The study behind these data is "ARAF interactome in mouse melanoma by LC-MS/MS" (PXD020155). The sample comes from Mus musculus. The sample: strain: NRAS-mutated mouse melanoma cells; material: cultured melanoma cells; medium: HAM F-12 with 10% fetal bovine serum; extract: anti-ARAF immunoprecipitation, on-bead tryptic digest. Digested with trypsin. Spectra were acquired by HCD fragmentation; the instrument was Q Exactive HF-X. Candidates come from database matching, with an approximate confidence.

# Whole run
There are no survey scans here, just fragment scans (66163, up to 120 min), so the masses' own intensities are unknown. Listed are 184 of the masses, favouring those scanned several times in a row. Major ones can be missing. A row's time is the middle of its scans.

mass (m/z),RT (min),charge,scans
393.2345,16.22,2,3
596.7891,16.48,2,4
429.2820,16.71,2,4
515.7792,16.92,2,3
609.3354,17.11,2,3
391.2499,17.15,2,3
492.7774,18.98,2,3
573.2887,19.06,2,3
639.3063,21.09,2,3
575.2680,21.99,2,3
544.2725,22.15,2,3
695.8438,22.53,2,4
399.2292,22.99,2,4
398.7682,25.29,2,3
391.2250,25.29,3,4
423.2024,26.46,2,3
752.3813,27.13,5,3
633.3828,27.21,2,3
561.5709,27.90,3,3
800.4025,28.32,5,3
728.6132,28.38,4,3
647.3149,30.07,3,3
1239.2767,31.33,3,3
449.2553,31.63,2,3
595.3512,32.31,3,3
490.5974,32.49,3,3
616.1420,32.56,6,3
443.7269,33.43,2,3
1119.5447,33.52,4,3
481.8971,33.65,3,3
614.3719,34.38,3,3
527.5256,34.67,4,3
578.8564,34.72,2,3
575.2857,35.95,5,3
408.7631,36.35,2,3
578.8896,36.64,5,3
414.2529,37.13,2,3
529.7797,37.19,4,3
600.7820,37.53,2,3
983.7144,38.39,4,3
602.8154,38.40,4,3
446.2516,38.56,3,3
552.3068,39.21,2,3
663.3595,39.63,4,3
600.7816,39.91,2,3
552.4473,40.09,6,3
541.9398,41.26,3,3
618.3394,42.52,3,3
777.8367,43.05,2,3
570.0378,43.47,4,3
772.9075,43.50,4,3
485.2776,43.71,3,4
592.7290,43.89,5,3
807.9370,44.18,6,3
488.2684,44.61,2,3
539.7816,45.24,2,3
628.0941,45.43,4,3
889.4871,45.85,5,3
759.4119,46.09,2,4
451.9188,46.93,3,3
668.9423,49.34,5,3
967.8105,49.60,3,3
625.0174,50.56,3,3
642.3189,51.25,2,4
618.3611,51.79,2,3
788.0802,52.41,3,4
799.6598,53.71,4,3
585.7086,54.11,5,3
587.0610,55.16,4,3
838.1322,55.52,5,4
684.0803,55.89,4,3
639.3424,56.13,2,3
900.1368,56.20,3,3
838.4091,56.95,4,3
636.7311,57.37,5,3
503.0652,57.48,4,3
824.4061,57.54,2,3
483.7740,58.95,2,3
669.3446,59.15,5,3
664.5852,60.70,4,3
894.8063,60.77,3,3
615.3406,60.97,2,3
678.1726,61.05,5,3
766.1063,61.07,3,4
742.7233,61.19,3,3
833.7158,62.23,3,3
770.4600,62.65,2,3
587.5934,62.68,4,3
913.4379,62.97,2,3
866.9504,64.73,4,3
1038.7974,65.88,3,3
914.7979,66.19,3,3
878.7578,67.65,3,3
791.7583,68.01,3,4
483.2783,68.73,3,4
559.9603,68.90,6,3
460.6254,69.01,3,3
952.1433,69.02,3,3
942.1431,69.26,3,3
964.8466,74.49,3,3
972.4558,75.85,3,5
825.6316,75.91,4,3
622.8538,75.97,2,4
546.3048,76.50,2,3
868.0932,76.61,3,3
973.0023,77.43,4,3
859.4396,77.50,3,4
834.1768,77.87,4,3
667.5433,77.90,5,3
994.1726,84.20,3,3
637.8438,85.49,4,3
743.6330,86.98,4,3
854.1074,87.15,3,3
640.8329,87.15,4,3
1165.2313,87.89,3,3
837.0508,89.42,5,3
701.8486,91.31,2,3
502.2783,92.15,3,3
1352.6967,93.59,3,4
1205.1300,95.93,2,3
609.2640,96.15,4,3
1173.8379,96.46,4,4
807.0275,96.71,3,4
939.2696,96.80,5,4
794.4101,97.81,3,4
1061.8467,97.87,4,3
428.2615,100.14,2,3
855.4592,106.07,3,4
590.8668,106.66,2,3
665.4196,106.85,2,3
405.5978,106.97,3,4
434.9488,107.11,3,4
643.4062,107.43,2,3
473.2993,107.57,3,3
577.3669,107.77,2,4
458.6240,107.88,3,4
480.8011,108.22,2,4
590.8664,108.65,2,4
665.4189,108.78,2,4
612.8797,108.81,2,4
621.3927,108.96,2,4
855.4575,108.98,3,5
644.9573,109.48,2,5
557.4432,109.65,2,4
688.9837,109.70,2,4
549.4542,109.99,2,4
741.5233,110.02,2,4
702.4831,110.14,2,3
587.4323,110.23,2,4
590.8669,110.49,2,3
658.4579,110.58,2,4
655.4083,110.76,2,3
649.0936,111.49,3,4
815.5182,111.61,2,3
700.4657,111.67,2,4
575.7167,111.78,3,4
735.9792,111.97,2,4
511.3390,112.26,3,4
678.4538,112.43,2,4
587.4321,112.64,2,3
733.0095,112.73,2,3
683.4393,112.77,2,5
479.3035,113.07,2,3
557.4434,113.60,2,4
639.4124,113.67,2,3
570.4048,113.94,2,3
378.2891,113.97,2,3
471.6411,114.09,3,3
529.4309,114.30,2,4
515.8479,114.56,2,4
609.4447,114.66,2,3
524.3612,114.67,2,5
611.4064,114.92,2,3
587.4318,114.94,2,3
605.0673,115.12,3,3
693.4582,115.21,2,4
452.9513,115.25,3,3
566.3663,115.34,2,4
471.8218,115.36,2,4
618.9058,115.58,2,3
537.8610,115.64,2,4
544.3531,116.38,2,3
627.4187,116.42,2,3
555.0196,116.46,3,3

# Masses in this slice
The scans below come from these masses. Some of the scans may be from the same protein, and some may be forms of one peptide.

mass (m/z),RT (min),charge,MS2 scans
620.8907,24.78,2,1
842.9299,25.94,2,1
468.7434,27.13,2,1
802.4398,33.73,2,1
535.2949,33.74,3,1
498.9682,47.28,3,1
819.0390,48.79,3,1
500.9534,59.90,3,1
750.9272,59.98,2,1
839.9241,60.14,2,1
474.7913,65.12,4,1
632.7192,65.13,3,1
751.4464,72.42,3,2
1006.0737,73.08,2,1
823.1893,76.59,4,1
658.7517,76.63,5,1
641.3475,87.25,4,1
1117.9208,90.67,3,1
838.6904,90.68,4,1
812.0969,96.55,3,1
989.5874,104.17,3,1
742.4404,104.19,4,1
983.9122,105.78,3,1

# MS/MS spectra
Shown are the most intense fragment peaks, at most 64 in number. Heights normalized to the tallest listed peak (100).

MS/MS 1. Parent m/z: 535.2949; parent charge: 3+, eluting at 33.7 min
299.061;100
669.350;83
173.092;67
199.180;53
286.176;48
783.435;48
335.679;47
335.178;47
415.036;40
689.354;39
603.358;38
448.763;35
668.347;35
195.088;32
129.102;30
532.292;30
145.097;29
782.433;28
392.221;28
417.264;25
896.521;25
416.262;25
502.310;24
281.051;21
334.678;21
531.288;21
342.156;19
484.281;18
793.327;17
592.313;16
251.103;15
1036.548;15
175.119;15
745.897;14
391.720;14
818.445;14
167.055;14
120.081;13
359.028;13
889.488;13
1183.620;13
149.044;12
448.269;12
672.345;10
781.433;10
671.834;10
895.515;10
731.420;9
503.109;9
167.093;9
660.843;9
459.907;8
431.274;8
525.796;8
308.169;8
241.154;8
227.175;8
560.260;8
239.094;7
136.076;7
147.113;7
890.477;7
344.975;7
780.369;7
Best candidate: IIGHFFASQTAQRK - high
From: Insulin-like growth factor 2 mRNA-binding protein 2 (Igf2bp2, Q5SF07)
Identified fragments: {"F immonium": 120.08, "y1-H2O": 129.10, "y1": 147.11, "a2": 199.18, "b2": 227.18, "internal-IGH": 308.17, "internal-GHF": 342.16, "y3": 431.27, "y12 3+": 459.91, "y4": 502.31, "y10 2+": 592.31, "y5": 603.36, "y11 2+": 660.84, "y12 2+": 689.35, "y6": 731.42, "y13 2+": 745.90, "y7": 818.45, "y8": 889.49, "y9": 1036.55, "y10": 1183.62}
Probably co-isolated: TALIHDGLAR, charge 2, m/z 533.80; its peaks: b2 173.09, y1 175.12, b3 286.18, y4 416.26, y5 531.29, y6 668.35, y7 781.43

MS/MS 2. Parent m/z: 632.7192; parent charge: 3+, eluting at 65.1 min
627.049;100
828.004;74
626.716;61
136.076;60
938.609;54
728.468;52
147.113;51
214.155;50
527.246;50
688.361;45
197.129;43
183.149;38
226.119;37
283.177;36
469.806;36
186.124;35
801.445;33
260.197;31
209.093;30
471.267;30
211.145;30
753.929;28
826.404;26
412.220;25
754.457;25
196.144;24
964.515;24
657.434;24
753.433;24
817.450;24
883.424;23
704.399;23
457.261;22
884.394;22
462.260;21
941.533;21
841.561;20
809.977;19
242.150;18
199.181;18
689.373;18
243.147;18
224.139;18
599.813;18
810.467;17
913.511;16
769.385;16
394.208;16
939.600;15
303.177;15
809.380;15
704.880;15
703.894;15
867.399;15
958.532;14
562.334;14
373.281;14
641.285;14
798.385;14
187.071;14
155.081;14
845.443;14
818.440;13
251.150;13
Best candidate: QLFGDRKLPLAGQVLLK - high
From: Insulin-like growth factor 2 mRNA-binding protein 2 (Igf2bp2, Q5SF07)
Identified fragments: {"y1": 147.11, "internal-LP-CO": 183.15, "internal-LP": 211.15, "a2": 214.16, "b2-H2O": 224.14, "b2": 242.15, "y2": 260.20, "y3": 373.28, "y9 2+": 469.81, "b8-NH3 2+": 471.27, "p-H2O 3+": 626.72, "p-NH3 3+": 627.05, "y6": 657.43, "b13-H2O 2+": 703.89, "b13-NH3 2+": 704.40, "y7": 728.47, "b14-H2O 2+": 753.43, "b14-NH3 2+": 753.93, "b15-H2O 2+": 809.98, "b15-NH3 2+": 810.47, "y15 2+": 828.00, "y8": 841.56, "y9": 938.61}

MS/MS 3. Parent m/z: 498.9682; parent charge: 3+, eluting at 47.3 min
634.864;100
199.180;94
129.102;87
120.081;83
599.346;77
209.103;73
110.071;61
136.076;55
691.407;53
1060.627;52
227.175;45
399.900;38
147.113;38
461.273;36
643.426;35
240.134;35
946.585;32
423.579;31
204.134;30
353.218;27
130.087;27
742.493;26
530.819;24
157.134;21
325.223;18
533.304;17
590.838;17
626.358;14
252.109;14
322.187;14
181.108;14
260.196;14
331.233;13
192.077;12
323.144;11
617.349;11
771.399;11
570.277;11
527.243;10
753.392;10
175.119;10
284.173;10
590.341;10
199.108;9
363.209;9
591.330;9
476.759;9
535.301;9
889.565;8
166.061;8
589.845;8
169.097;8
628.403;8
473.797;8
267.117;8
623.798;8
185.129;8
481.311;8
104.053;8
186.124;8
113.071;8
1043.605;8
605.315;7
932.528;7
Best candidate: ILAHNGFVGRLIGK - high
From: Insulin-like growth factor 2 mRNA-binding protein 2 (Igf2bp2, Q5SF07)
Identified fragments: {"H immonium": 110.07, "F immonium": 120.08, "y1-H2O": 129.10, "y1-NH3": 130.09, "y1": 147.11, "internal-LA-CO": 157.13, "internal-AH-CO": 181.11, "internal-LA": 185.13, "y2-H2O": 186.12, "a2": 199.18, "y2": 204.13, "internal-AH": 209.10, "b2": 227.18, "internal-HN": 252.11, "internal-LAH": 322.19, "internal-AHN": 323.14, "y11 3+": 399.90, "y12 3+": 423.58, "y13 3+": 461.27, "y9 2+": 473.80, "y10 2+": 530.82, "b10 2+": 533.30, "b11 2+": 589.85, "b11 2+ 13C": 590.34, "y11-NH3 2+": 590.84, "y11 2+": 599.35, "y12-NH3 2+": 626.36, "y12 2+": 634.86, "y6": 643.43, "y13 2+": 691.41, "y7": 742.49, "y8": 889.57, "y9": 946.59, "y10-NH3": 1043.61, "y10": 1060.63}

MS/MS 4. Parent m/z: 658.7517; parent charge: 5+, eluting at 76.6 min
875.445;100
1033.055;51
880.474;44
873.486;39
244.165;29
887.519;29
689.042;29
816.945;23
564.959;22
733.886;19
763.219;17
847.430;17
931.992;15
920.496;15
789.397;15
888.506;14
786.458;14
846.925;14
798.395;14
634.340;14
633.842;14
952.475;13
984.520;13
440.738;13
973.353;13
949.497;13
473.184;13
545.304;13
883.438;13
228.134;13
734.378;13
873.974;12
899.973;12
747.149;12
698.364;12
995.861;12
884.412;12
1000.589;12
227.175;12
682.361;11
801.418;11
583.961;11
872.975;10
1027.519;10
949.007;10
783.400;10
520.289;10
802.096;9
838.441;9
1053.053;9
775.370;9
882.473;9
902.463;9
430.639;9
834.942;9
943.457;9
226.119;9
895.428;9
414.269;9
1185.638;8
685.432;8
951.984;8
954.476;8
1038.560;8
Best candidate: GTFGGNIIQHSIPAVELRQPFFPTHMGPIK - fairly high
From: Transcription initiation factor TFIID subunit 1 (Taf1, Q80UV9)
Identified fragments: {"y4": 414.27, "y8 2+": 440.74, "y5": 545.30, "y6": 682.36, "y18 3+": 689.04, "y21 3+": 801.42, "y14 2+": 834.94, "y8": 880.47, "y16 2+": 949.01, "y17 2+": 984.52, "y18 2+": 1033.06}

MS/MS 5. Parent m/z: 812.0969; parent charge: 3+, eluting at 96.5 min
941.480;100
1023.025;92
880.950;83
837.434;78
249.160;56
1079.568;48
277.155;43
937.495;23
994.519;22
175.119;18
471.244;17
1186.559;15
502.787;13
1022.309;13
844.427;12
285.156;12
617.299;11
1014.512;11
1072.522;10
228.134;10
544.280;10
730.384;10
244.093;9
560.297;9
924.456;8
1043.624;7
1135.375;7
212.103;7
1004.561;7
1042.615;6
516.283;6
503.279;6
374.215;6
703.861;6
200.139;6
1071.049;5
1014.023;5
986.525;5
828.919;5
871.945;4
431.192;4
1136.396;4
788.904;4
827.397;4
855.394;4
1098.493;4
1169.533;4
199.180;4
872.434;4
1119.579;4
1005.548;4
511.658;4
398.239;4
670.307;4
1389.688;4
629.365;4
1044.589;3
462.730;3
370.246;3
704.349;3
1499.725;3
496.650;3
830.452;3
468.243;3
Best candidate: LYIGNLSPAVTADDLRQLFGDR - high
From: Insulin-like growth factor 2 mRNA-binding protein 2 (Igf2bp2, Q5SF07)
Identified fragments: {"y1": 175.12, "internal-NL-CO": 200.14, "internal-NL": 228.13, "a2": 249.16, "b2": 277.16, "internal-IGN": 285.16, "internal-IGNL": 398.24, "y8 2+": 502.79, "b5-NH3": 544.28, "y9 2+": 560.30, "y12 2+": 703.86, "y14 2+": 788.90, "y15-NH3 2+": 828.92, "y15 2+": 837.43, "y16-H2O 2+": 871.95, "y16-NH3 2+": 872.43, "y16 2+": 880.95, "y17 2+": 937.50, "y18 2+": 994.52, "y8": 1004.56, "y19-H2O 2+": 1014.02, "y19-NH3 2+": 1014.51, "y19 2+": 1023.03, "y20-NH3 2+": 1071.05, "y20 2+": 1079.57, "y9": 1119.58, "y12-NH3": 1389.69}

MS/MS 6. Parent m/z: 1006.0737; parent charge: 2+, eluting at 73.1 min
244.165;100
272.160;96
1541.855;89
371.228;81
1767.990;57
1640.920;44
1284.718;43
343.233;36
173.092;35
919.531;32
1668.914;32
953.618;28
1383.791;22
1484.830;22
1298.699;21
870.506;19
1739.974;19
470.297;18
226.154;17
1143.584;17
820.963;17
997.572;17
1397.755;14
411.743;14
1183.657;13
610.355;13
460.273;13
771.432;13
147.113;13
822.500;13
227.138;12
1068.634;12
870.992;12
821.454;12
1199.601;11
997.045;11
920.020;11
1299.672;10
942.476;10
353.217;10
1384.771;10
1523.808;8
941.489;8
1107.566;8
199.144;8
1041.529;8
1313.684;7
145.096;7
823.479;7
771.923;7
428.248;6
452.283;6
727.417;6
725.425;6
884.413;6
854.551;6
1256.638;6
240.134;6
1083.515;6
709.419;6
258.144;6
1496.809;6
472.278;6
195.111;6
Best candidate: TAVVVGTVTDDVRILEVPK - high
From: Large ribosomal subunit protein eL18 (Rpl18, P35980)
Identified fragments: {"a2": 145.10, "y1": 147.11, "b2": 173.09, "internal-VV": 199.14, "y2-H2O": 226.15, "y2-NH3": 227.14, "internal-VGT-H2O": 240.13, "y2": 244.17, "internal-VGT": 258.14, "b3": 272.16, "y3": 343.23, "b4-H2O": 353.22, "b4": 371.23, "b5-H2O": 452.28, "b5": 470.30, "y4": 472.28, "b7-H2O": 610.36, "b8-H2O": 709.42, "y14 2+": 771.43, "y15 2+": 820.96, "y7": 854.55, "y16 2+": 870.51, "y17 2+": 920.02, "y8": 953.62, "p-NH3 2+": 997.57, "y9": 1068.63, "y10": 1183.66, "y11": 1284.72, "b13": 1313.68, "y12": 1383.79, "y13": 1484.83, "y14": 1541.86, "y15": 1640.92, "b16": 1668.91, "y16": 1739.97, "b17": 1767.99}

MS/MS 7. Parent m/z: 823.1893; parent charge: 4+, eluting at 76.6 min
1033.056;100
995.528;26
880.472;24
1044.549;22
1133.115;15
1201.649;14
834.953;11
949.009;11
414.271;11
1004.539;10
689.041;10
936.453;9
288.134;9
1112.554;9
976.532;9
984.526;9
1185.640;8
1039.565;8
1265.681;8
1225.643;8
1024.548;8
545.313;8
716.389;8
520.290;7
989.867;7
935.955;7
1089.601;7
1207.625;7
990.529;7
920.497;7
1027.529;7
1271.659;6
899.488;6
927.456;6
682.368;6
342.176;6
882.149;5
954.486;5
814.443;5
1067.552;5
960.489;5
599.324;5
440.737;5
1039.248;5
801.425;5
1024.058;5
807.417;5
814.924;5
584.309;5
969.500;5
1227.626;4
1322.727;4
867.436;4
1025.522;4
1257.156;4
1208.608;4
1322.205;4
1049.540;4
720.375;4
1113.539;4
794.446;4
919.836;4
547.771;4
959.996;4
Same neutral mass as scan 4, at another charge and at about the same time. The peaks in common include scan 4's y8, y8 2+, y14 2+, y16 2+, y17 2+, y18 2+, y18 3+ and y21 3+.
Best candidate: GTFGGNIIQHSIPAVELRQPFFPTHMGPIK - high
From: Transcription initiation factor TFIID subunit 1 (Taf1, Q80UV9)
Identified fragments: {"b3-H2O": 288.13, "internal-GGNI": 342.18, "y4": 414.27, "y8 2+": 440.74, "y5": 545.31, "b11-H2O 2+": 547.77, "y6": 682.37, "y18 3+": 689.04, "y21 3+": 801.43, "y14 2+": 834.95, "y8": 880.47, "y15 2+": 899.49, "y16 2+": 949.01, "y26 3+": 976.53, "y17 2+": 984.53, "y27 3+": 995.53, "y18-H2O 2+": 1024.06, "y18-NH3 2+": 1024.55, "b10": 1025.52, "y9": 1027.53, "y18 2+": 1033.06, "y28 3+": 1044.55, "y19 2+": 1089.60, "b11": 1112.55, "y20 2+": 1133.12, "y21 2+": 1201.65, "b12-H2O": 1207.63, "b12-NH3": 1208.61, "b12": 1225.64, "y22-NH3 2+": 1257.16, "y22 2+": 1265.68, "y11": 1271.66, "y23 2+": 1322.21}

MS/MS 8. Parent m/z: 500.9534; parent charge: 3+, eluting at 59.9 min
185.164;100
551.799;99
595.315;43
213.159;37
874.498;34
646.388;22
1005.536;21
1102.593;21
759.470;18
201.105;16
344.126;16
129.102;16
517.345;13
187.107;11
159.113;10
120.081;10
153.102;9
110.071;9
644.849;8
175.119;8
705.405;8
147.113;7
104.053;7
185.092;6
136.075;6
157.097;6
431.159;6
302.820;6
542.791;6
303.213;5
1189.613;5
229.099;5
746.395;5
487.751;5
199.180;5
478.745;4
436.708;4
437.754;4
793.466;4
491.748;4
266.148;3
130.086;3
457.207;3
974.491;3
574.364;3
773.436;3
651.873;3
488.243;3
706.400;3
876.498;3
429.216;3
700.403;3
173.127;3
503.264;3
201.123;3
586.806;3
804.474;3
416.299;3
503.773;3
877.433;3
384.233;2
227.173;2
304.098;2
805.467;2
Best candidate: VIVSPMDLETIRK - high
From: Transcription initiation factor TFIID subunit 1 (Taf1, Q80UV9)
Identified fragments: {"M immonium": 104.05, "y1-H2O": 129.10, "y1-NH3": 130.09, "y1": 147.11, "internal-SP-CO": 157.10, "internal-VS-CO": 159.11, "internal-SP": 185.09, "a2": 185.16, "internal-VS": 187.11, "internal-PM-CO": 201.11, "b2": 213.16, "internal-PM": 229.10, "y2": 303.21, "internal-PMD": 344.13, "y3": 416.30, "internal-SPMD": 431.16, "y7 2+": 437.75, "internal-PMDL": 457.21, "y4": 517.35, "y9-H2O 2+": 542.79, "y9 2+": 551.80, "y10-NH3 2+": 586.81, "y10 2+": 595.32, "y11 2+": 644.85, "y5": 646.39, "y6": 759.47, "y7": 874.50, "y8": 1005.54, "y9": 1102.59, "y10": 1189.61}

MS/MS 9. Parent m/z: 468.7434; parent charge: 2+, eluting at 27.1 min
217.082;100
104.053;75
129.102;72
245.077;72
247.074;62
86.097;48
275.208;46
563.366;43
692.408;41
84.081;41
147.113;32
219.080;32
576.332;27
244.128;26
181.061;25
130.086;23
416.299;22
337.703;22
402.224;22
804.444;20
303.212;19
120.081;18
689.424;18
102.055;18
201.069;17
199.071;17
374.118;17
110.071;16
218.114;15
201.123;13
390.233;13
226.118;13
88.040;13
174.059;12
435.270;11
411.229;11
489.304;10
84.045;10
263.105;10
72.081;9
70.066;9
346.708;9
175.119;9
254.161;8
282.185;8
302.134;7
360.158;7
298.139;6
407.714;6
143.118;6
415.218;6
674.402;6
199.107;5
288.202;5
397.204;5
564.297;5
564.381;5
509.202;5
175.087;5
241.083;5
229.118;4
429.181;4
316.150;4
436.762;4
Best candidate: DEEFIRK - high
From: Transcription initiation factor TFIID subunit 1 (Taf1, Q80UV9)
Identified fragments: {"E-H2O immonium": 84.05, "K-NH3 immonium": 84.08, "L/I immonium": 86.10, "a1": 88.04, "E immonium": 102.06, "F immonium": 120.08, "y1-H2O": 129.10, "y1-NH3": 130.09, "y1": 147.11, "a2": 217.08, "b2": 245.08, "y4 2+": 282.19, "y2": 303.21, "y5-H2O 2+": 337.70, "y5 2+": 346.71, "b3": 374.12, "y6-H2O 2+": 402.22, "y6 2+": 411.23, "y3": 416.30, "y4": 563.37, "y5-H2O": 674.40, "y5": 692.41}

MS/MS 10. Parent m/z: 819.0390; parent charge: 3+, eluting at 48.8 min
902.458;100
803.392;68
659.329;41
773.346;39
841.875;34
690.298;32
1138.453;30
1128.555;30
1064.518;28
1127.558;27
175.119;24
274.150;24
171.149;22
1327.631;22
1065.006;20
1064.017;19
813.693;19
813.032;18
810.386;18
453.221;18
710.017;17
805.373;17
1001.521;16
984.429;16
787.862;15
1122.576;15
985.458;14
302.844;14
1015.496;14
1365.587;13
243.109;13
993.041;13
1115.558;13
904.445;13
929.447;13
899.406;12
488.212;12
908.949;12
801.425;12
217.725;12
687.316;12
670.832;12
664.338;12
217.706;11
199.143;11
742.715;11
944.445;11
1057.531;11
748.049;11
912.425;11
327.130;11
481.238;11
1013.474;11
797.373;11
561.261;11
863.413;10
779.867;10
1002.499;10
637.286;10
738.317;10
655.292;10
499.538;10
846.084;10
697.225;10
Best candidate: SREDAVDYSDINEVAEDESRR - fairly high
From: Transcription initiation factor TFIID subunit 1 (Taf1, Q80UV9)
Identified fragments: {"y1": 175.12, "y4 2+": 274.15, "y8 2+": 481.24, "b4": 488.21, "y11 2+": 659.33, "b7": 773.35, "p-H2O 3+": 813.03, "y14 2+": 841.88, "y15 2+": 899.41, "y8-NH3": 944.45, "b10": 1138.45, "b12": 1365.59}
Probably co-isolated: VVNQGTGKDLDPNNVVIEQEER, charge 3, m/z 818.41; its peaks: b2 199.14, y4 561.26, y6 803.39, y7 902.46, y8 1001.52

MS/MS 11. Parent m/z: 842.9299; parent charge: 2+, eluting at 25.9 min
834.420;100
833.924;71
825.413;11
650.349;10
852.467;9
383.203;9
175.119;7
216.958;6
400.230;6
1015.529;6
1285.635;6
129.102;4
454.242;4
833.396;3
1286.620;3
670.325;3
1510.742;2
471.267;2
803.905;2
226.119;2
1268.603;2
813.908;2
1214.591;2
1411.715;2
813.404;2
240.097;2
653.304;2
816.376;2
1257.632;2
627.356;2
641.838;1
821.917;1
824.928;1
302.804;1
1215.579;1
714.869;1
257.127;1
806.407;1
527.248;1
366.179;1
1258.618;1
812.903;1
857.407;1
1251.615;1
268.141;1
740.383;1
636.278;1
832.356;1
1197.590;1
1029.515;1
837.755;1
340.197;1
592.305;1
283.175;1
Best candidate: QQEQRYPQGVAPQR - high
From: Insulin-like growth factor 2 mRNA-binding protein 2 (Igf2bp2, Q5SF07)
Identified fragments: {"y1": 175.12, "internal-PQ": 226.12, "b2-NH3": 240.10, "b2": 257.13, "y3-NH3": 383.20, "y3": 400.23, "y4-NH3": 454.24, "y4": 471.27, "y6": 627.36, "y11-NH3 2+": 641.84, "y11 2+": 650.35, "b5-NH3": 653.30, "b5": 670.33, "y12 2+": 714.87, "b6": 833.40, "p-H2O 2+": 833.92, "p-NH3 2+": 834.42, "y8": 852.47, "y9": 1015.53, "b10": 1214.59, "a11": 1257.63, "b11-NH3": 1268.60, "b11": 1285.64, "y12-NH3": 1411.72, "b13": 1510.74}

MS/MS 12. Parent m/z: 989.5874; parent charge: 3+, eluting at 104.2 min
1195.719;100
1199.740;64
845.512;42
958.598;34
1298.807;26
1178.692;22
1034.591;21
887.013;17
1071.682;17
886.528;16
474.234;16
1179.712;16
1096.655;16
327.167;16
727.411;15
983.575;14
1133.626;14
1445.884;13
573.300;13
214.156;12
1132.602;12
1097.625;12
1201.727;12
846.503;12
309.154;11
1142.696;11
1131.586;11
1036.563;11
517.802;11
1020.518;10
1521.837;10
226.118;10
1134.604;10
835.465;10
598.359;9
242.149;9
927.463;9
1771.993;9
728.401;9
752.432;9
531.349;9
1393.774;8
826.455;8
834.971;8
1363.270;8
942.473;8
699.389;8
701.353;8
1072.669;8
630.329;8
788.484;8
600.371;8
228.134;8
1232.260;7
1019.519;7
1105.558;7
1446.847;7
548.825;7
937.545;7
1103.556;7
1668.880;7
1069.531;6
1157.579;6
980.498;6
Best candidate: QIDFPLRILVPTQFVGAIIGKEGLTIK - high
From: Insulin-like growth factor 2 mRNA-binding protein 2 (Igf2bp2, Q5SF07)
Identified fragments: {"a2": 214.16, "internal-VGA": 228.13, "b2": 242.15, "internal-PTQ-H2O": 309.15, "internal-PTQ": 327.17, "internal-PTQF": 474.23, "y5": 531.35, "b9 2+": 548.83, "internal-PTQFV": 573.30, "b10 2+": 598.36, "y12 2+": 600.37, "internal-PTQFVG": 630.33, "b13-H2O 2+": 752.43, "y7": 788.48, "b14-NH3 2+": 826.46, "b14 2+": 834.97, "b14 2+ 13C": 835.47, "y8": 845.51, "y17 2+": 886.53, "y9": 958.60, "b8": 983.58, "y10": 1071.68, "b9": 1096.66, "y11": 1142.70, "b10-NH3": 1178.69, "b10": 1195.72, "y12": 1199.74, "y23 2+": 1232.26, "y13": 1298.81, "y14": 1445.88}

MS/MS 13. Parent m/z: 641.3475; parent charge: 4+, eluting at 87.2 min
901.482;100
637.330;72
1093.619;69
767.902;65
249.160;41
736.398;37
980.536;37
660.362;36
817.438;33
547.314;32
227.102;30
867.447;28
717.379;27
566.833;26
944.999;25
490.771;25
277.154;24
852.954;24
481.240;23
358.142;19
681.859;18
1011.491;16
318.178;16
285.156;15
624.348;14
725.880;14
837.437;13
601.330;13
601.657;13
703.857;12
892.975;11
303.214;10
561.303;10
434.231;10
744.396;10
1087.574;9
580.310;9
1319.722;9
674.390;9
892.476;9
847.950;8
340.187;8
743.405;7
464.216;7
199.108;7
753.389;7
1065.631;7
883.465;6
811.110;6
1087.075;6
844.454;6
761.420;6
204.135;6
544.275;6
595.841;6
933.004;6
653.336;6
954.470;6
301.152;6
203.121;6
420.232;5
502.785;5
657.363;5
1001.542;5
Against scan 5, the neutral mass is about 128.09 Da heavier. The peaks in common include that scan's b2. Moved by the same mass, divided by the ion's charge: that scan's y1 to 303.21 (y2 here), y8 2+ to 566.83 (y9 2+ here), y9 2+ to 624.35 (y10 2+ here), y12 2+ to 767.90 (y13 2+ here), y14 2+ to 852.95 (y15 2+ here).
Best candidate: LYIGNLSPAVTADDLRQLFGDRK - high
From: Insulin-like growth factor 2 mRNA-binding protein 2 (Igf2bp2, Q5SF07)
Identified fragments: {"a2": 249.16, "b2": 277.15, "internal-IGN": 285.16, "y2": 303.21, "b5-NH3": 544.28, "b5": 561.30, "y9 2+": 566.83, "y16 3+": 601.33, "y10 2+": 624.35, "b6-NH3": 657.36, "b6": 674.39, "y11 2+": 681.86, "y12 2+": 717.38, "b7-H2O": 743.41, "b7-NH3": 744.40, "b7": 761.42, "y13 2+": 767.90, "y14 2+": 817.44, "y15 2+": 852.95, "y16-H2O 2+": 892.48, "y16-NH3 2+": 892.98, "y16 2+": 901.48, "y17 2+": 945.00, "y18 2+": 1001.54, "y20 2+": 1087.08, "y20 2+ 13C": 1087.57}
Probably co-isolated: THLRDMIILPEMVGSMVGVYNGK, charge 4, m/z 640.83; its peaks: y2 204.14, y3 318.18, y4 481.24, y5 580.31, y6 637.33, y7 736.40, b7 867.45, y9 954.47, b8 980.54, y10 1011.49, b9 1093.62, b11 1319.72

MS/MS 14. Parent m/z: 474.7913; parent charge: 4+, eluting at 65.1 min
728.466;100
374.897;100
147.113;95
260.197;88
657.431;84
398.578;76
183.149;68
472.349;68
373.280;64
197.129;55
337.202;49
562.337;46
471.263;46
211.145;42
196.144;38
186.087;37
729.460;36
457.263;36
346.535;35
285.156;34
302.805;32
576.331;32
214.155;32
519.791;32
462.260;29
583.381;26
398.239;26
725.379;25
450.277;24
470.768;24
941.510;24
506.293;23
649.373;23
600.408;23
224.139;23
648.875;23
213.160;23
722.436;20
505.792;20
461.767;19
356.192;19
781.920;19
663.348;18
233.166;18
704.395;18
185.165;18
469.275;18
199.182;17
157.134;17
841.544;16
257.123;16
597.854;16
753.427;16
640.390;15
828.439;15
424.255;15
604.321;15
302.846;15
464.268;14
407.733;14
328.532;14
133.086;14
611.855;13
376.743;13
Same neutral mass as scan 2, in a different charge state and at about the same time. Recurring here: that scan's y1, y2, y3, y6, y7 and y8.
Best candidate: QLFGDRKLPLAGQVLLK - high
From: Insulin-like growth factor 2 mRNA-binding protein 2 (Igf2bp2, Q5SF07)
Identified fragments: {"y1": 147.11, "internal-LP-CO": 183.15, "internal-VL-CO": 185.17, "internal-GQ": 186.09, "internal-LP": 211.15, "internal-VL": 213.16, "a2": 214.16, "b2-H2O": 224.14, "internal-AGQ": 257.12, "y2": 260.20, "internal-GQV": 285.16, "internal-AGQV": 356.19, "y3": 373.28, "internal-GQVL": 398.24, "b8-H2O 2+": 470.77, "b8-NH3 2+": 471.26, "y4": 472.35, "b9-NH3 2+": 519.79, "b10-NH3 2+": 576.33, "y5-NH3": 583.38, "y5": 600.41, "b11-NH3 2+": 611.86, "b12 2+": 648.88, "b12 2+ 13C": 649.37, "y6": 657.43, "b13-NH3 2+": 704.40, "y7": 728.47, "b14-H2O 2+": 753.43, "b7-NH3": 828.44, "y8": 841.54, "b8-NH3": 941.51}

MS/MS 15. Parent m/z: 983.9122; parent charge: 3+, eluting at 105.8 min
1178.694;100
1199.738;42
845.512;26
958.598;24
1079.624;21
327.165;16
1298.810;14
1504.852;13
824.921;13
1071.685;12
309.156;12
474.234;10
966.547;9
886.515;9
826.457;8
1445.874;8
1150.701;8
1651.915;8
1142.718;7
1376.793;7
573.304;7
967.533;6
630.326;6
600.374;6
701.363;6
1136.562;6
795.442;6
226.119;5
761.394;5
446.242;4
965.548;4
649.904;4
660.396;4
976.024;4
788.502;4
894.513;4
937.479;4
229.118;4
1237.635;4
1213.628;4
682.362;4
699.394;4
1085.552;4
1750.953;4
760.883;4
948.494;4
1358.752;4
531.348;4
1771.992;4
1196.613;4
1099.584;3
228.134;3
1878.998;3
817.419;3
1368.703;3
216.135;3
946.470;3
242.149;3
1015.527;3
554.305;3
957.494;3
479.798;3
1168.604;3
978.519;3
Relative to scan 12, this peptide measures about 17.03 Da lighter. Shared peaks include that scan's y9, y10, y11, y12, y12 2+, y13, y14 and y17 2+. Shifted by that mass, divided by the ion's charge: scan 12's b8 to 966.55, b9 to 1079.62, b10 to 1178.69, b14 2+ to 826.46.
Best candidate: (-17.03)-QIDFPLRILVPTQFVGAIIGKEGLTIK - high
From: Insulin-like growth factor 2 mRNA-binding protein 2 (Igf2bp2, Q5SF07)
Identified fragments: {"internal-VGA": 228.13, "internal-ID": 229.12, "internal-GAI": 242.15, "internal-PTQ-H2O": 309.16, "internal-PTQ": 327.17, "internal-PTQF": 474.23, "y9 2+": 479.80, "y5": 531.35, "internal-PTQFV": 573.30, "y12 2+": 600.37, "internal-PTQFVG": 630.33, "y13 2+": 649.90, "y6": 660.40, "y7": 788.50, "b14 2+": 826.46, "y8": 845.51, "y17 2+": 886.52, "y9": 958.60, "b8": 966.55, "y10": 1071.69, "b9": 1079.62, "y11": 1142.72, "a10": 1150.70, "b10": 1178.69, "y12": 1199.74, "y13": 1298.81, "b12": 1376.79, "y14": 1445.87, "b13": 1504.85, "b14": 1651.92}

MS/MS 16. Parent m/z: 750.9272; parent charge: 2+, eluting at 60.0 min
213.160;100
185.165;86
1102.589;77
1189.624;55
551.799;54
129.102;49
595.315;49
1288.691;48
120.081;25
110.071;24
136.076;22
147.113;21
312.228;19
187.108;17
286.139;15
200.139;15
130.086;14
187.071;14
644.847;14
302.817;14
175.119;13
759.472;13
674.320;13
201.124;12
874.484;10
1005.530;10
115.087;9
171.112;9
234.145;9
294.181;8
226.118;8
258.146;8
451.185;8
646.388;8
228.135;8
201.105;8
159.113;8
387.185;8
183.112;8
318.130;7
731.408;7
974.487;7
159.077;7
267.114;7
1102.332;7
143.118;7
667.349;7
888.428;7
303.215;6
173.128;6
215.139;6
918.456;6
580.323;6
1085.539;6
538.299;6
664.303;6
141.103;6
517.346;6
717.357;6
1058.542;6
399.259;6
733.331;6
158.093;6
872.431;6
The same neutral mass as scan 8, in a different charge state and at about the same time. The peaks in common include that scan's y5, y6, y8, y9, y9 2+, y10, y10 2+ and y11 2+.
Best candidate: VIVSPMDLETIRK - high
From: Transcription initiation factor TFIID subunit 1 (Taf1, Q80UV9)
Identified fragments: {"y1-H2O": 129.10, "y1-NH3": 130.09, "y1": 147.11, "internal-VS-CO": 159.11, "a2": 185.17, "internal-VS": 187.11, "b2": 213.16, "internal-TI": 215.14, "y2": 303.22, "b3": 312.23, "b4": 399.26, "y4": 517.35, "y9 2+": 551.80, "y10 2+": 595.32, "y11 2+": 644.85, "y5": 646.39, "y6": 759.47, "y8": 1005.53, "y9": 1102.59, "y10": 1189.62, "y11": 1288.69}

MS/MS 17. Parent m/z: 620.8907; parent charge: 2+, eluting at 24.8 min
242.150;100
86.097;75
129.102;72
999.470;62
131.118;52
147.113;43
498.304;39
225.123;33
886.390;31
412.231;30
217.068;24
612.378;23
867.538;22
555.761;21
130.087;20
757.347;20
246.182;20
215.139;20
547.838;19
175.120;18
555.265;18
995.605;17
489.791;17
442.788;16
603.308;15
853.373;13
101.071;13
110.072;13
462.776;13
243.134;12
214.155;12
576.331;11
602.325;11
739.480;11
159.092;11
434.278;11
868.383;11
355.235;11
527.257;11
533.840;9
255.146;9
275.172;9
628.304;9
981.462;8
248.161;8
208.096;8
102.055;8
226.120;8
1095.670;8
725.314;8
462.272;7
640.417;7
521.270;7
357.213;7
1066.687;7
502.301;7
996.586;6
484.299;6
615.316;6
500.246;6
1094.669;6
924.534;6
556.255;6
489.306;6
Best candidate: KIREIVQQVK - high
From: Insulin-like growth factor 2 mRNA-binding protein 2 (Igf2bp2, Q5SF07)
Identified fragments: {"L/I immonium": 86.10, "Q immonium": 101.07, "E immonium": 102.06, "y1-H2O": 129.10, "y1-NH3": 130.09, "y1": 147.11, "y2": 246.18, "y3-NH3": 357.21, "b7 2+": 434.28, "b8-H2O 2+": 489.31, "b8-NH3 2+": 489.79, "b8 2+": 498.30, "y4": 502.30, "b9 2+": 547.84, "p-NH3 2+": 612.38, "b5": 640.42, "b6": 739.48, "b7": 867.54, "b8": 995.61, "b9": 1094.67, "y9-NH3": 1095.67}
Probably co-isolated: LQLEETDHQK, charge 2, m/z 620.81; its peaks: b2 242.15, y2 275.17, b3 355.24, y3 412.23, y4 527.26, y5 628.30, y6 757.35, y7 886.39, y8 999.47

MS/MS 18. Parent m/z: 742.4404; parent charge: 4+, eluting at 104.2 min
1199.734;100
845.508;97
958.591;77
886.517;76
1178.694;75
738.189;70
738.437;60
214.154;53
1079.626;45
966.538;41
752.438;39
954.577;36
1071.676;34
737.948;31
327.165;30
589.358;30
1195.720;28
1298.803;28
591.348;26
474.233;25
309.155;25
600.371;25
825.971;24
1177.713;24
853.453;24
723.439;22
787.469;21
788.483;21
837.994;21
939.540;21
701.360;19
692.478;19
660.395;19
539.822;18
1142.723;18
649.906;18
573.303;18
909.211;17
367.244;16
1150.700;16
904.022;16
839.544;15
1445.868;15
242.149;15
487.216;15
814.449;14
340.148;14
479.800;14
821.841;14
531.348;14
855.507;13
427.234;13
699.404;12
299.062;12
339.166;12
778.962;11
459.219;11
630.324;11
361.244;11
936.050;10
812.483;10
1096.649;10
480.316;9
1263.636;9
Same neutral mass as scan 12, at another charge and at about the same time. The peaks in common include scan 12's y8, y9, y10, y12, y12 2+, y13, y14 and y17 2+.
Best candidate: QIDFPLRILVPTQFVGAIIGKEGLTIK - high
From: Insulin-like growth factor 2 mRNA-binding protein 2 (Igf2bp2, Q5SF07)
Identified fragments: {"a2": 214.15, "b2": 242.15, "internal-PTQ-H2O": 309.16, "internal-PTQ": 327.17, "b3-H2O": 339.17, "b3-NH3": 340.15, "y3": 361.24, "internal-PLR": 367.24, "b7-NH3 2+": 427.23, "internal-PTQF": 474.23, "y9 2+": 479.80, "b4-NH3": 487.22, "y5": 531.35, "b9-H2O 2+": 539.82, "internal-PTQFV": 573.30, "b10-H2O 2+": 589.36, "y17 3+": 591.35, "y12 2+": 600.37, "internal-PTQFVG": 630.32, "y13 2+": 649.91, "y6": 660.40, "internal-PLRILV": 692.48, "y14 2+": 723.44, "p-NH3 4+": 738.19, "p-NH3 4+ 13C": 738.44, "b13-H2O 2+": 752.44, "y15-NH3 2+": 778.96, "y15 2+": 787.47, "y7": 788.48, "y23 3+": 821.84, "b14-H2O 2+": 825.97, "y16 2+": 837.99, "y8": 845.51, "b7-NH3": 853.45, "y17 2+": 886.52, "b16-H2O 2+": 904.02, "y25 3+": 909.21, "y18 2+": 936.05, "b17-H2O 2+": 939.54, "y9": 958.59, "b8-NH3": 966.54, "y10": 1071.68, "b9-NH3": 1079.63, "b9": 1096.65, "y11": 1142.72, "b10-H2O": 1177.71, "b10-NH3": 1178.69, "b10": 1195.72, "y12": 1199.73, "y13": 1298.80, "y14": 1445.87}

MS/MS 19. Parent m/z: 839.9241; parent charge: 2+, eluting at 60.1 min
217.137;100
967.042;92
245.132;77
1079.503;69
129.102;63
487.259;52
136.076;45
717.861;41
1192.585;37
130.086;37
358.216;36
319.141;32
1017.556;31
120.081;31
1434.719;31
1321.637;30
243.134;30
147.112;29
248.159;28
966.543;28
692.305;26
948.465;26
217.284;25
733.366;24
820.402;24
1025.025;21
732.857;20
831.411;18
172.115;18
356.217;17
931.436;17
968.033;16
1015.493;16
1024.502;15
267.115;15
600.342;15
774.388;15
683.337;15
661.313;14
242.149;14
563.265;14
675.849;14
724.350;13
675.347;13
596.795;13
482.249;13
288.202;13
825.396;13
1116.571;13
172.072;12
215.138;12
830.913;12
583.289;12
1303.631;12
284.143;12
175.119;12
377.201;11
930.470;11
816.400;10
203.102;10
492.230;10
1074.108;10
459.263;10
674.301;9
Best candidate: MILEIMQKEADETK - high
From: Insulin-like growth factor 2 mRNA-binding protein 2 (Igf2bp2, Q5SF07)
Identified fragments: {"y1-H2O": 129.10, "y1-NH3": 130.09, "y1": 147.11, "internal-LE-CO": 215.14, "a2": 217.14, "internal-LE": 243.13, "b2": 245.13, "y2": 248.16, "internal-ILE": 356.22, "b3": 358.22, "y3": 377.20, "a4": 459.26, "b4": 487.26, "y4": 492.23, "y5": 563.27, "y10 2+": 596.80, "b5": 600.34, "y11 2+": 661.31, "y6-H2O": 674.30, "y6": 692.31, "y12 2+": 717.86, "y13 2+": 774.39, "y7": 820.40, "p-H2O 2+": 830.91, "p-NH3 2+": 831.41, "y8-NH3": 931.44, "y8": 948.47, "y9": 1079.50, "b9": 1116.57, "y10": 1192.59, "y11-H2O": 1303.63, "y11": 1321.64, "y12": 1434.72}

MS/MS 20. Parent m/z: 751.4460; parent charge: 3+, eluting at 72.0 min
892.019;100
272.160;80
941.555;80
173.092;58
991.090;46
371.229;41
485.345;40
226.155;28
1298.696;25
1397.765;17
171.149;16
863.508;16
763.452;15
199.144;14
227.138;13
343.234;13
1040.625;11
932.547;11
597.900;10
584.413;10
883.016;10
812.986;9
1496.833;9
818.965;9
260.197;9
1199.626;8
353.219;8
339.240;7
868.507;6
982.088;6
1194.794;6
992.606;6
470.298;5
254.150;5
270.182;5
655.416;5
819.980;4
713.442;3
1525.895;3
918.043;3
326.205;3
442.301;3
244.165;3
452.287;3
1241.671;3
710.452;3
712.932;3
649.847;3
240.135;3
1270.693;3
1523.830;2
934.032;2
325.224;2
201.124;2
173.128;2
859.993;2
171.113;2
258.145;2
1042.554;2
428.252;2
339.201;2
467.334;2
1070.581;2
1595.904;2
Relative to scan 6, the neutral mass is about 241.18 Da heavier. Recurring here: that scan's b2, b3, b4 and b5. Shifted by that mass, divided by the ion's charge: scan 6's y2 to 485.35 (y4 here), y3 to 584.41 (y5 here), y8 to 1194.79 (y10 here), y11 to 1525.90 (y13 here), y14 2+ to 892.02 (y16 2+ here).
Best candidate: TAVVVGTVTDDVRILEVPKLK - high
From: Large ribosomal subunit protein eL18 (Rpl18, P35980)
Identified fragments: {"internal-AV": 171.11, "internal-VV-CO": 171.15, "b2": 173.09, "internal-TV-CO": 173.13, "internal-VV": 199.14, "internal-TV": 201.12, "internal-PK": 226.16, "internal-VGT-H2O": 240.14, "a3": 244.17, "b3-H2O": 254.15, "internal-VGT": 258.15, "y2": 260.20, "internal-AVV": 270.18, "b3": 272.16, "internal-VPK": 325.22, "internal-PKL": 339.24, "a4": 343.23, "b4-H2O": 353.22, "b4": 371.23, "a5": 442.30, "b5-H2O": 452.29, "y4-H2O": 467.33, "b5": 470.30, "y4": 485.35, "y5": 584.41, "y10 2+": 597.90, "y11 2+": 655.42, "y12 2+": 712.93, "y13 2+": 763.45, "y14 2+": 812.99, "y15 2+": 863.51, "y16-H2O 2+": 883.02, "y16 2+": 892.02, "y17-H2O 2+": 932.55, "y17 2+": 941.56, "y18-H2O 2+": 982.09, "y18 2+": 991.09, "y19 2+": 1040.63, "y10": 1194.79, "y13": 1525.90}

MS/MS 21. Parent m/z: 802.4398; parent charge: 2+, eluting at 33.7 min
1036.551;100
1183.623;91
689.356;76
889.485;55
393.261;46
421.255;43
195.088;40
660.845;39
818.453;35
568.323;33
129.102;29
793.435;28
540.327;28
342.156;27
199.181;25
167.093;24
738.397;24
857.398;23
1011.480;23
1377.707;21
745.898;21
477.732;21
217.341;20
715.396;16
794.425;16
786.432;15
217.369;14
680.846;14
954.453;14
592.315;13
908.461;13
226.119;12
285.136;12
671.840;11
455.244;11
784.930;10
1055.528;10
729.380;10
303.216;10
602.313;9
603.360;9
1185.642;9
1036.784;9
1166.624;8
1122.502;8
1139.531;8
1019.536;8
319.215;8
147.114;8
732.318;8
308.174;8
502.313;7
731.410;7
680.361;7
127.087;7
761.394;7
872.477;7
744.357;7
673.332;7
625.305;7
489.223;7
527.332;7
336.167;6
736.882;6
The same neutral mass as scan 1, at another charge and at about the same time. The peaks in common include that scan's y7, y8, y9, y10, y10 2+, y11 2+, y12 2+ and y13 2+.
Best candidate: IIGHFFASQTAQRK - high
From: Insulin-like growth factor 2 mRNA-binding protein 2 (Igf2bp2, Q5SF07)
Identified fragments: {"y1-H2O": 129.10, "y1": 147.11, "internal-GH-CO": 167.09, "internal-GH": 195.09, "a2": 199.18, "internal-HF": 285.14, "y2": 303.22, "internal-IGH": 308.17, "internal-GHF": 342.16, "a4": 393.26, "b4": 421.26, "internal-IGHF": 455.24, "internal-GHFF": 489.22, "y4": 502.31, "a5": 540.33, "b5": 568.32, "y10 2+": 592.32, "y5": 603.36, "y11 2+": 660.85, "y12-H2O 2+": 680.36, "y12-NH3 2+": 680.85, "y12 2+": 689.36, "b6": 715.40, "b13 2+": 729.38, "y6": 731.41, "y13-H2O 2+": 736.88, "y13 2+": 745.90, "b7": 786.43, "p-H2O 2+": 793.44, "y7": 818.45, "y8": 889.49, "y9-NH3": 1019.54, "y9": 1036.55, "y10": 1183.62, "y12": 1377.71}

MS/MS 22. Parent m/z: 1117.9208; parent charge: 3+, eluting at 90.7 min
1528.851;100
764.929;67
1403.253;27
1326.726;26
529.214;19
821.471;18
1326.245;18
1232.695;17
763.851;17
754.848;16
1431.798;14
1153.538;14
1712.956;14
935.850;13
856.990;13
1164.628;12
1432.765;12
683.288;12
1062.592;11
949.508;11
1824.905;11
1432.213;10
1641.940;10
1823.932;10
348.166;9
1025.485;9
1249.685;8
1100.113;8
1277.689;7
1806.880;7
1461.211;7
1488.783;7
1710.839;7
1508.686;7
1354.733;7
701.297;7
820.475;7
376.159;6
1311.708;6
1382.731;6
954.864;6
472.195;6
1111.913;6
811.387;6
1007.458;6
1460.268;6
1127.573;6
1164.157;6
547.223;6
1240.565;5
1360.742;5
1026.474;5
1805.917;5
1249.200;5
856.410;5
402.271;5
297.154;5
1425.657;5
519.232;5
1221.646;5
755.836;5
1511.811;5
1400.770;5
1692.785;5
Best candidate: GGGGFGGGPGPGGLQSGQTIALPAQGLIEFRDALAK - high
From: Transcriptional regulator protein Pur-beta (Purb, O35295)
Identified fragments: {"internal-PAQ": 297.15, "a5": 348.17, "b5": 376.16, "y4": 402.27, "b7-H2O": 472.20, "a8": 519.23, "b8-H2O": 529.21, "b8": 547.22, "b10-H2O": 683.29, "b10": 701.30, "y14 2+": 764.93, "y7": 820.48, "y15 2+": 821.47, "y16 2+": 856.99, "y8": 949.51, "b14-H2O": 1007.46, "b14": 1025.49, "y9": 1062.59, "y21 2+": 1100.11, "p-H2O 3+": 1111.91, "b15": 1153.54, "y22 2+": 1164.16, "y11": 1232.70, "b16": 1240.57, "y24 2+": 1249.20, "y25 2+": 1277.69, "y26 2+": 1326.25, "y27 2+": 1354.73, "y12": 1360.74, "y28 2+": 1403.25, "b18": 1425.66, "y13": 1431.80, "y30 2+": 1460.27, "y31 2+": 1488.78, "b19-H2O": 1508.69, "y14-NH3": 1511.81, "y14": 1528.85, "y15": 1641.94, "b21-H2O": 1692.79, "b21": 1710.84, "y16": 1712.96, "b22-H2O": 1805.92, "b22-NH3": 1806.88, "b22": 1823.93}

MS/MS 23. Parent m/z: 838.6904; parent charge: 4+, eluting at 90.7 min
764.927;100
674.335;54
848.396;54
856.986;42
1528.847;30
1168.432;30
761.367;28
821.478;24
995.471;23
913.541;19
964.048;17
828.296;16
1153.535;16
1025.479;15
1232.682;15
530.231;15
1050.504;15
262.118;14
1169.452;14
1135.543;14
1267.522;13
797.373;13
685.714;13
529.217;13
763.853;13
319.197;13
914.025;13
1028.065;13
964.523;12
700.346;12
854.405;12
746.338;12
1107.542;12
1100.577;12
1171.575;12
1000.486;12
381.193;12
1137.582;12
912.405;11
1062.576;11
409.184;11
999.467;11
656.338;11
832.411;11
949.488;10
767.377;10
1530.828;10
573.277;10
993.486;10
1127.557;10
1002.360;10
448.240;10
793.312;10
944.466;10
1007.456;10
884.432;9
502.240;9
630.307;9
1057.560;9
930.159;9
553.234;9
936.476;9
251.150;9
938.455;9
Same neutral mass as scan 22, in a different charge state and at about the same time. Recurring here: that scan's b14, b15, y9, y11, y14, y14 2+, y15 2+ and y16 2+.
Best candidate: GGGGFGGGPGPGGLQSGQTIALPAQGLIEFRDALAK - fairly high
From: Transcriptional regulator protein Pur-beta (Purb, O35295)
Identified fragments: {"internal-GGF": 262.12, "b8-H2O": 529.22, "y19 3+": 685.71, "y14 2+": 764.93, "y15 2+": 821.48, "y16 2+": 856.99, "b13": 912.41, "y17 2+": 913.54, "y18 2+": 964.05, "b14-H2O": 1007.46, "b14": 1025.48, "y19 2+": 1028.07, "y9": 1062.58, "b15-H2O": 1135.54, "b15": 1153.54, "y11": 1232.68, "y14": 1528.85}

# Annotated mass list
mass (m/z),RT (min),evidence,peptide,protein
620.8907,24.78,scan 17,KIREIVQQVK,Igf2bp2
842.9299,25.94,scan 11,QQEQRYPQGVAPQR,Igf2bp2
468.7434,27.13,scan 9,DEEFIRK,Taf1
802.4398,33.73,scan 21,IIGHFFASQTAQRK,Igf2bp2
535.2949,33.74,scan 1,IIGHFFASQTAQRK,Igf2bp2
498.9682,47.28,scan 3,ILAHNGFVGRLIGK,Igf2bp2
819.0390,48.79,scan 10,SREDAVDYSDINEVAEDESRR,Taf1
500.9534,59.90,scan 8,VIVSPMDLETIRK,Taf1
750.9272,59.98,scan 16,VIVSPMDLETIRK,Taf1
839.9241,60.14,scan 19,MILEIMQKEADETK,Igf2bp2
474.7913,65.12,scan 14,QLFGDRKLPLAGQVLLK,Igf2bp2
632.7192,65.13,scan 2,QLFGDRKLPLAGQVLLK,Igf2bp2
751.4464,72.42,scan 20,TAVVVGTVTDDVRILEVPKLK,Rpl18
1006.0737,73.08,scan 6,TAVVVGTVTDDVRILEVPK,Rpl18
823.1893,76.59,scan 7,GTFGGNIIQHSIPAVELRQPFFPTHMGPIK,Taf1
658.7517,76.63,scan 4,GTFGGNIIQHSIPAVELRQPFFPTHMGPIK,Taf1
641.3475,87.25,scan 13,LYIGNLSPAVTADDLRQLFGDRK,Igf2bp2
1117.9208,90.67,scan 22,GGGGFGGGPGPGGLQSGQTIALPAQGLIEFRDALAK,Purb
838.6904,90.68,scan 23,GGGGFGGGPGPGGLQSGQTIALPAQGLIEFRDALAK,Purb
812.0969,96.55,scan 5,LYIGNLSPAVTADDLRQLFGDR,Igf2bp2
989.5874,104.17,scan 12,QIDFPLRILVPTQFVGAIIGKEGLTIK,Igf2bp2
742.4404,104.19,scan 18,QIDFPLRILVPTQFVGAIIGKEGLTIK,Igf2bp2
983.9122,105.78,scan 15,(-17.03)-QIDFPLRILVPTQFVGAIIGKEGLTIK,Igf2bp2

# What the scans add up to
- Scans 1, 2, 3, 5, 11, 12, 13, 14, 15, 17, 18, 19 and 21: 9 peptides of Insulin-like growth factor 2 mRNA-binding protein 2 (Igf2bp2, Q5SF07). These scans cover residues 5-37, 184-210, 250-263, 272-285 and 554-590 of its 592 residues.
- Scans 4, 7, 8, 9, 10 and 16: 4 peptides of Transcription initiation factor TFIID subunit 1 (Taf1, Q80UV9). These scans cover residues 103-123, 603-632, 1223-1229 and 1564-1576 of its 1891 residues.
- Scans 6 and 20: 2 peptides of Large ribosomal subunit protein eL18 (Rpl18, P35980). These scans cover residues 79-99 of its 188 residues.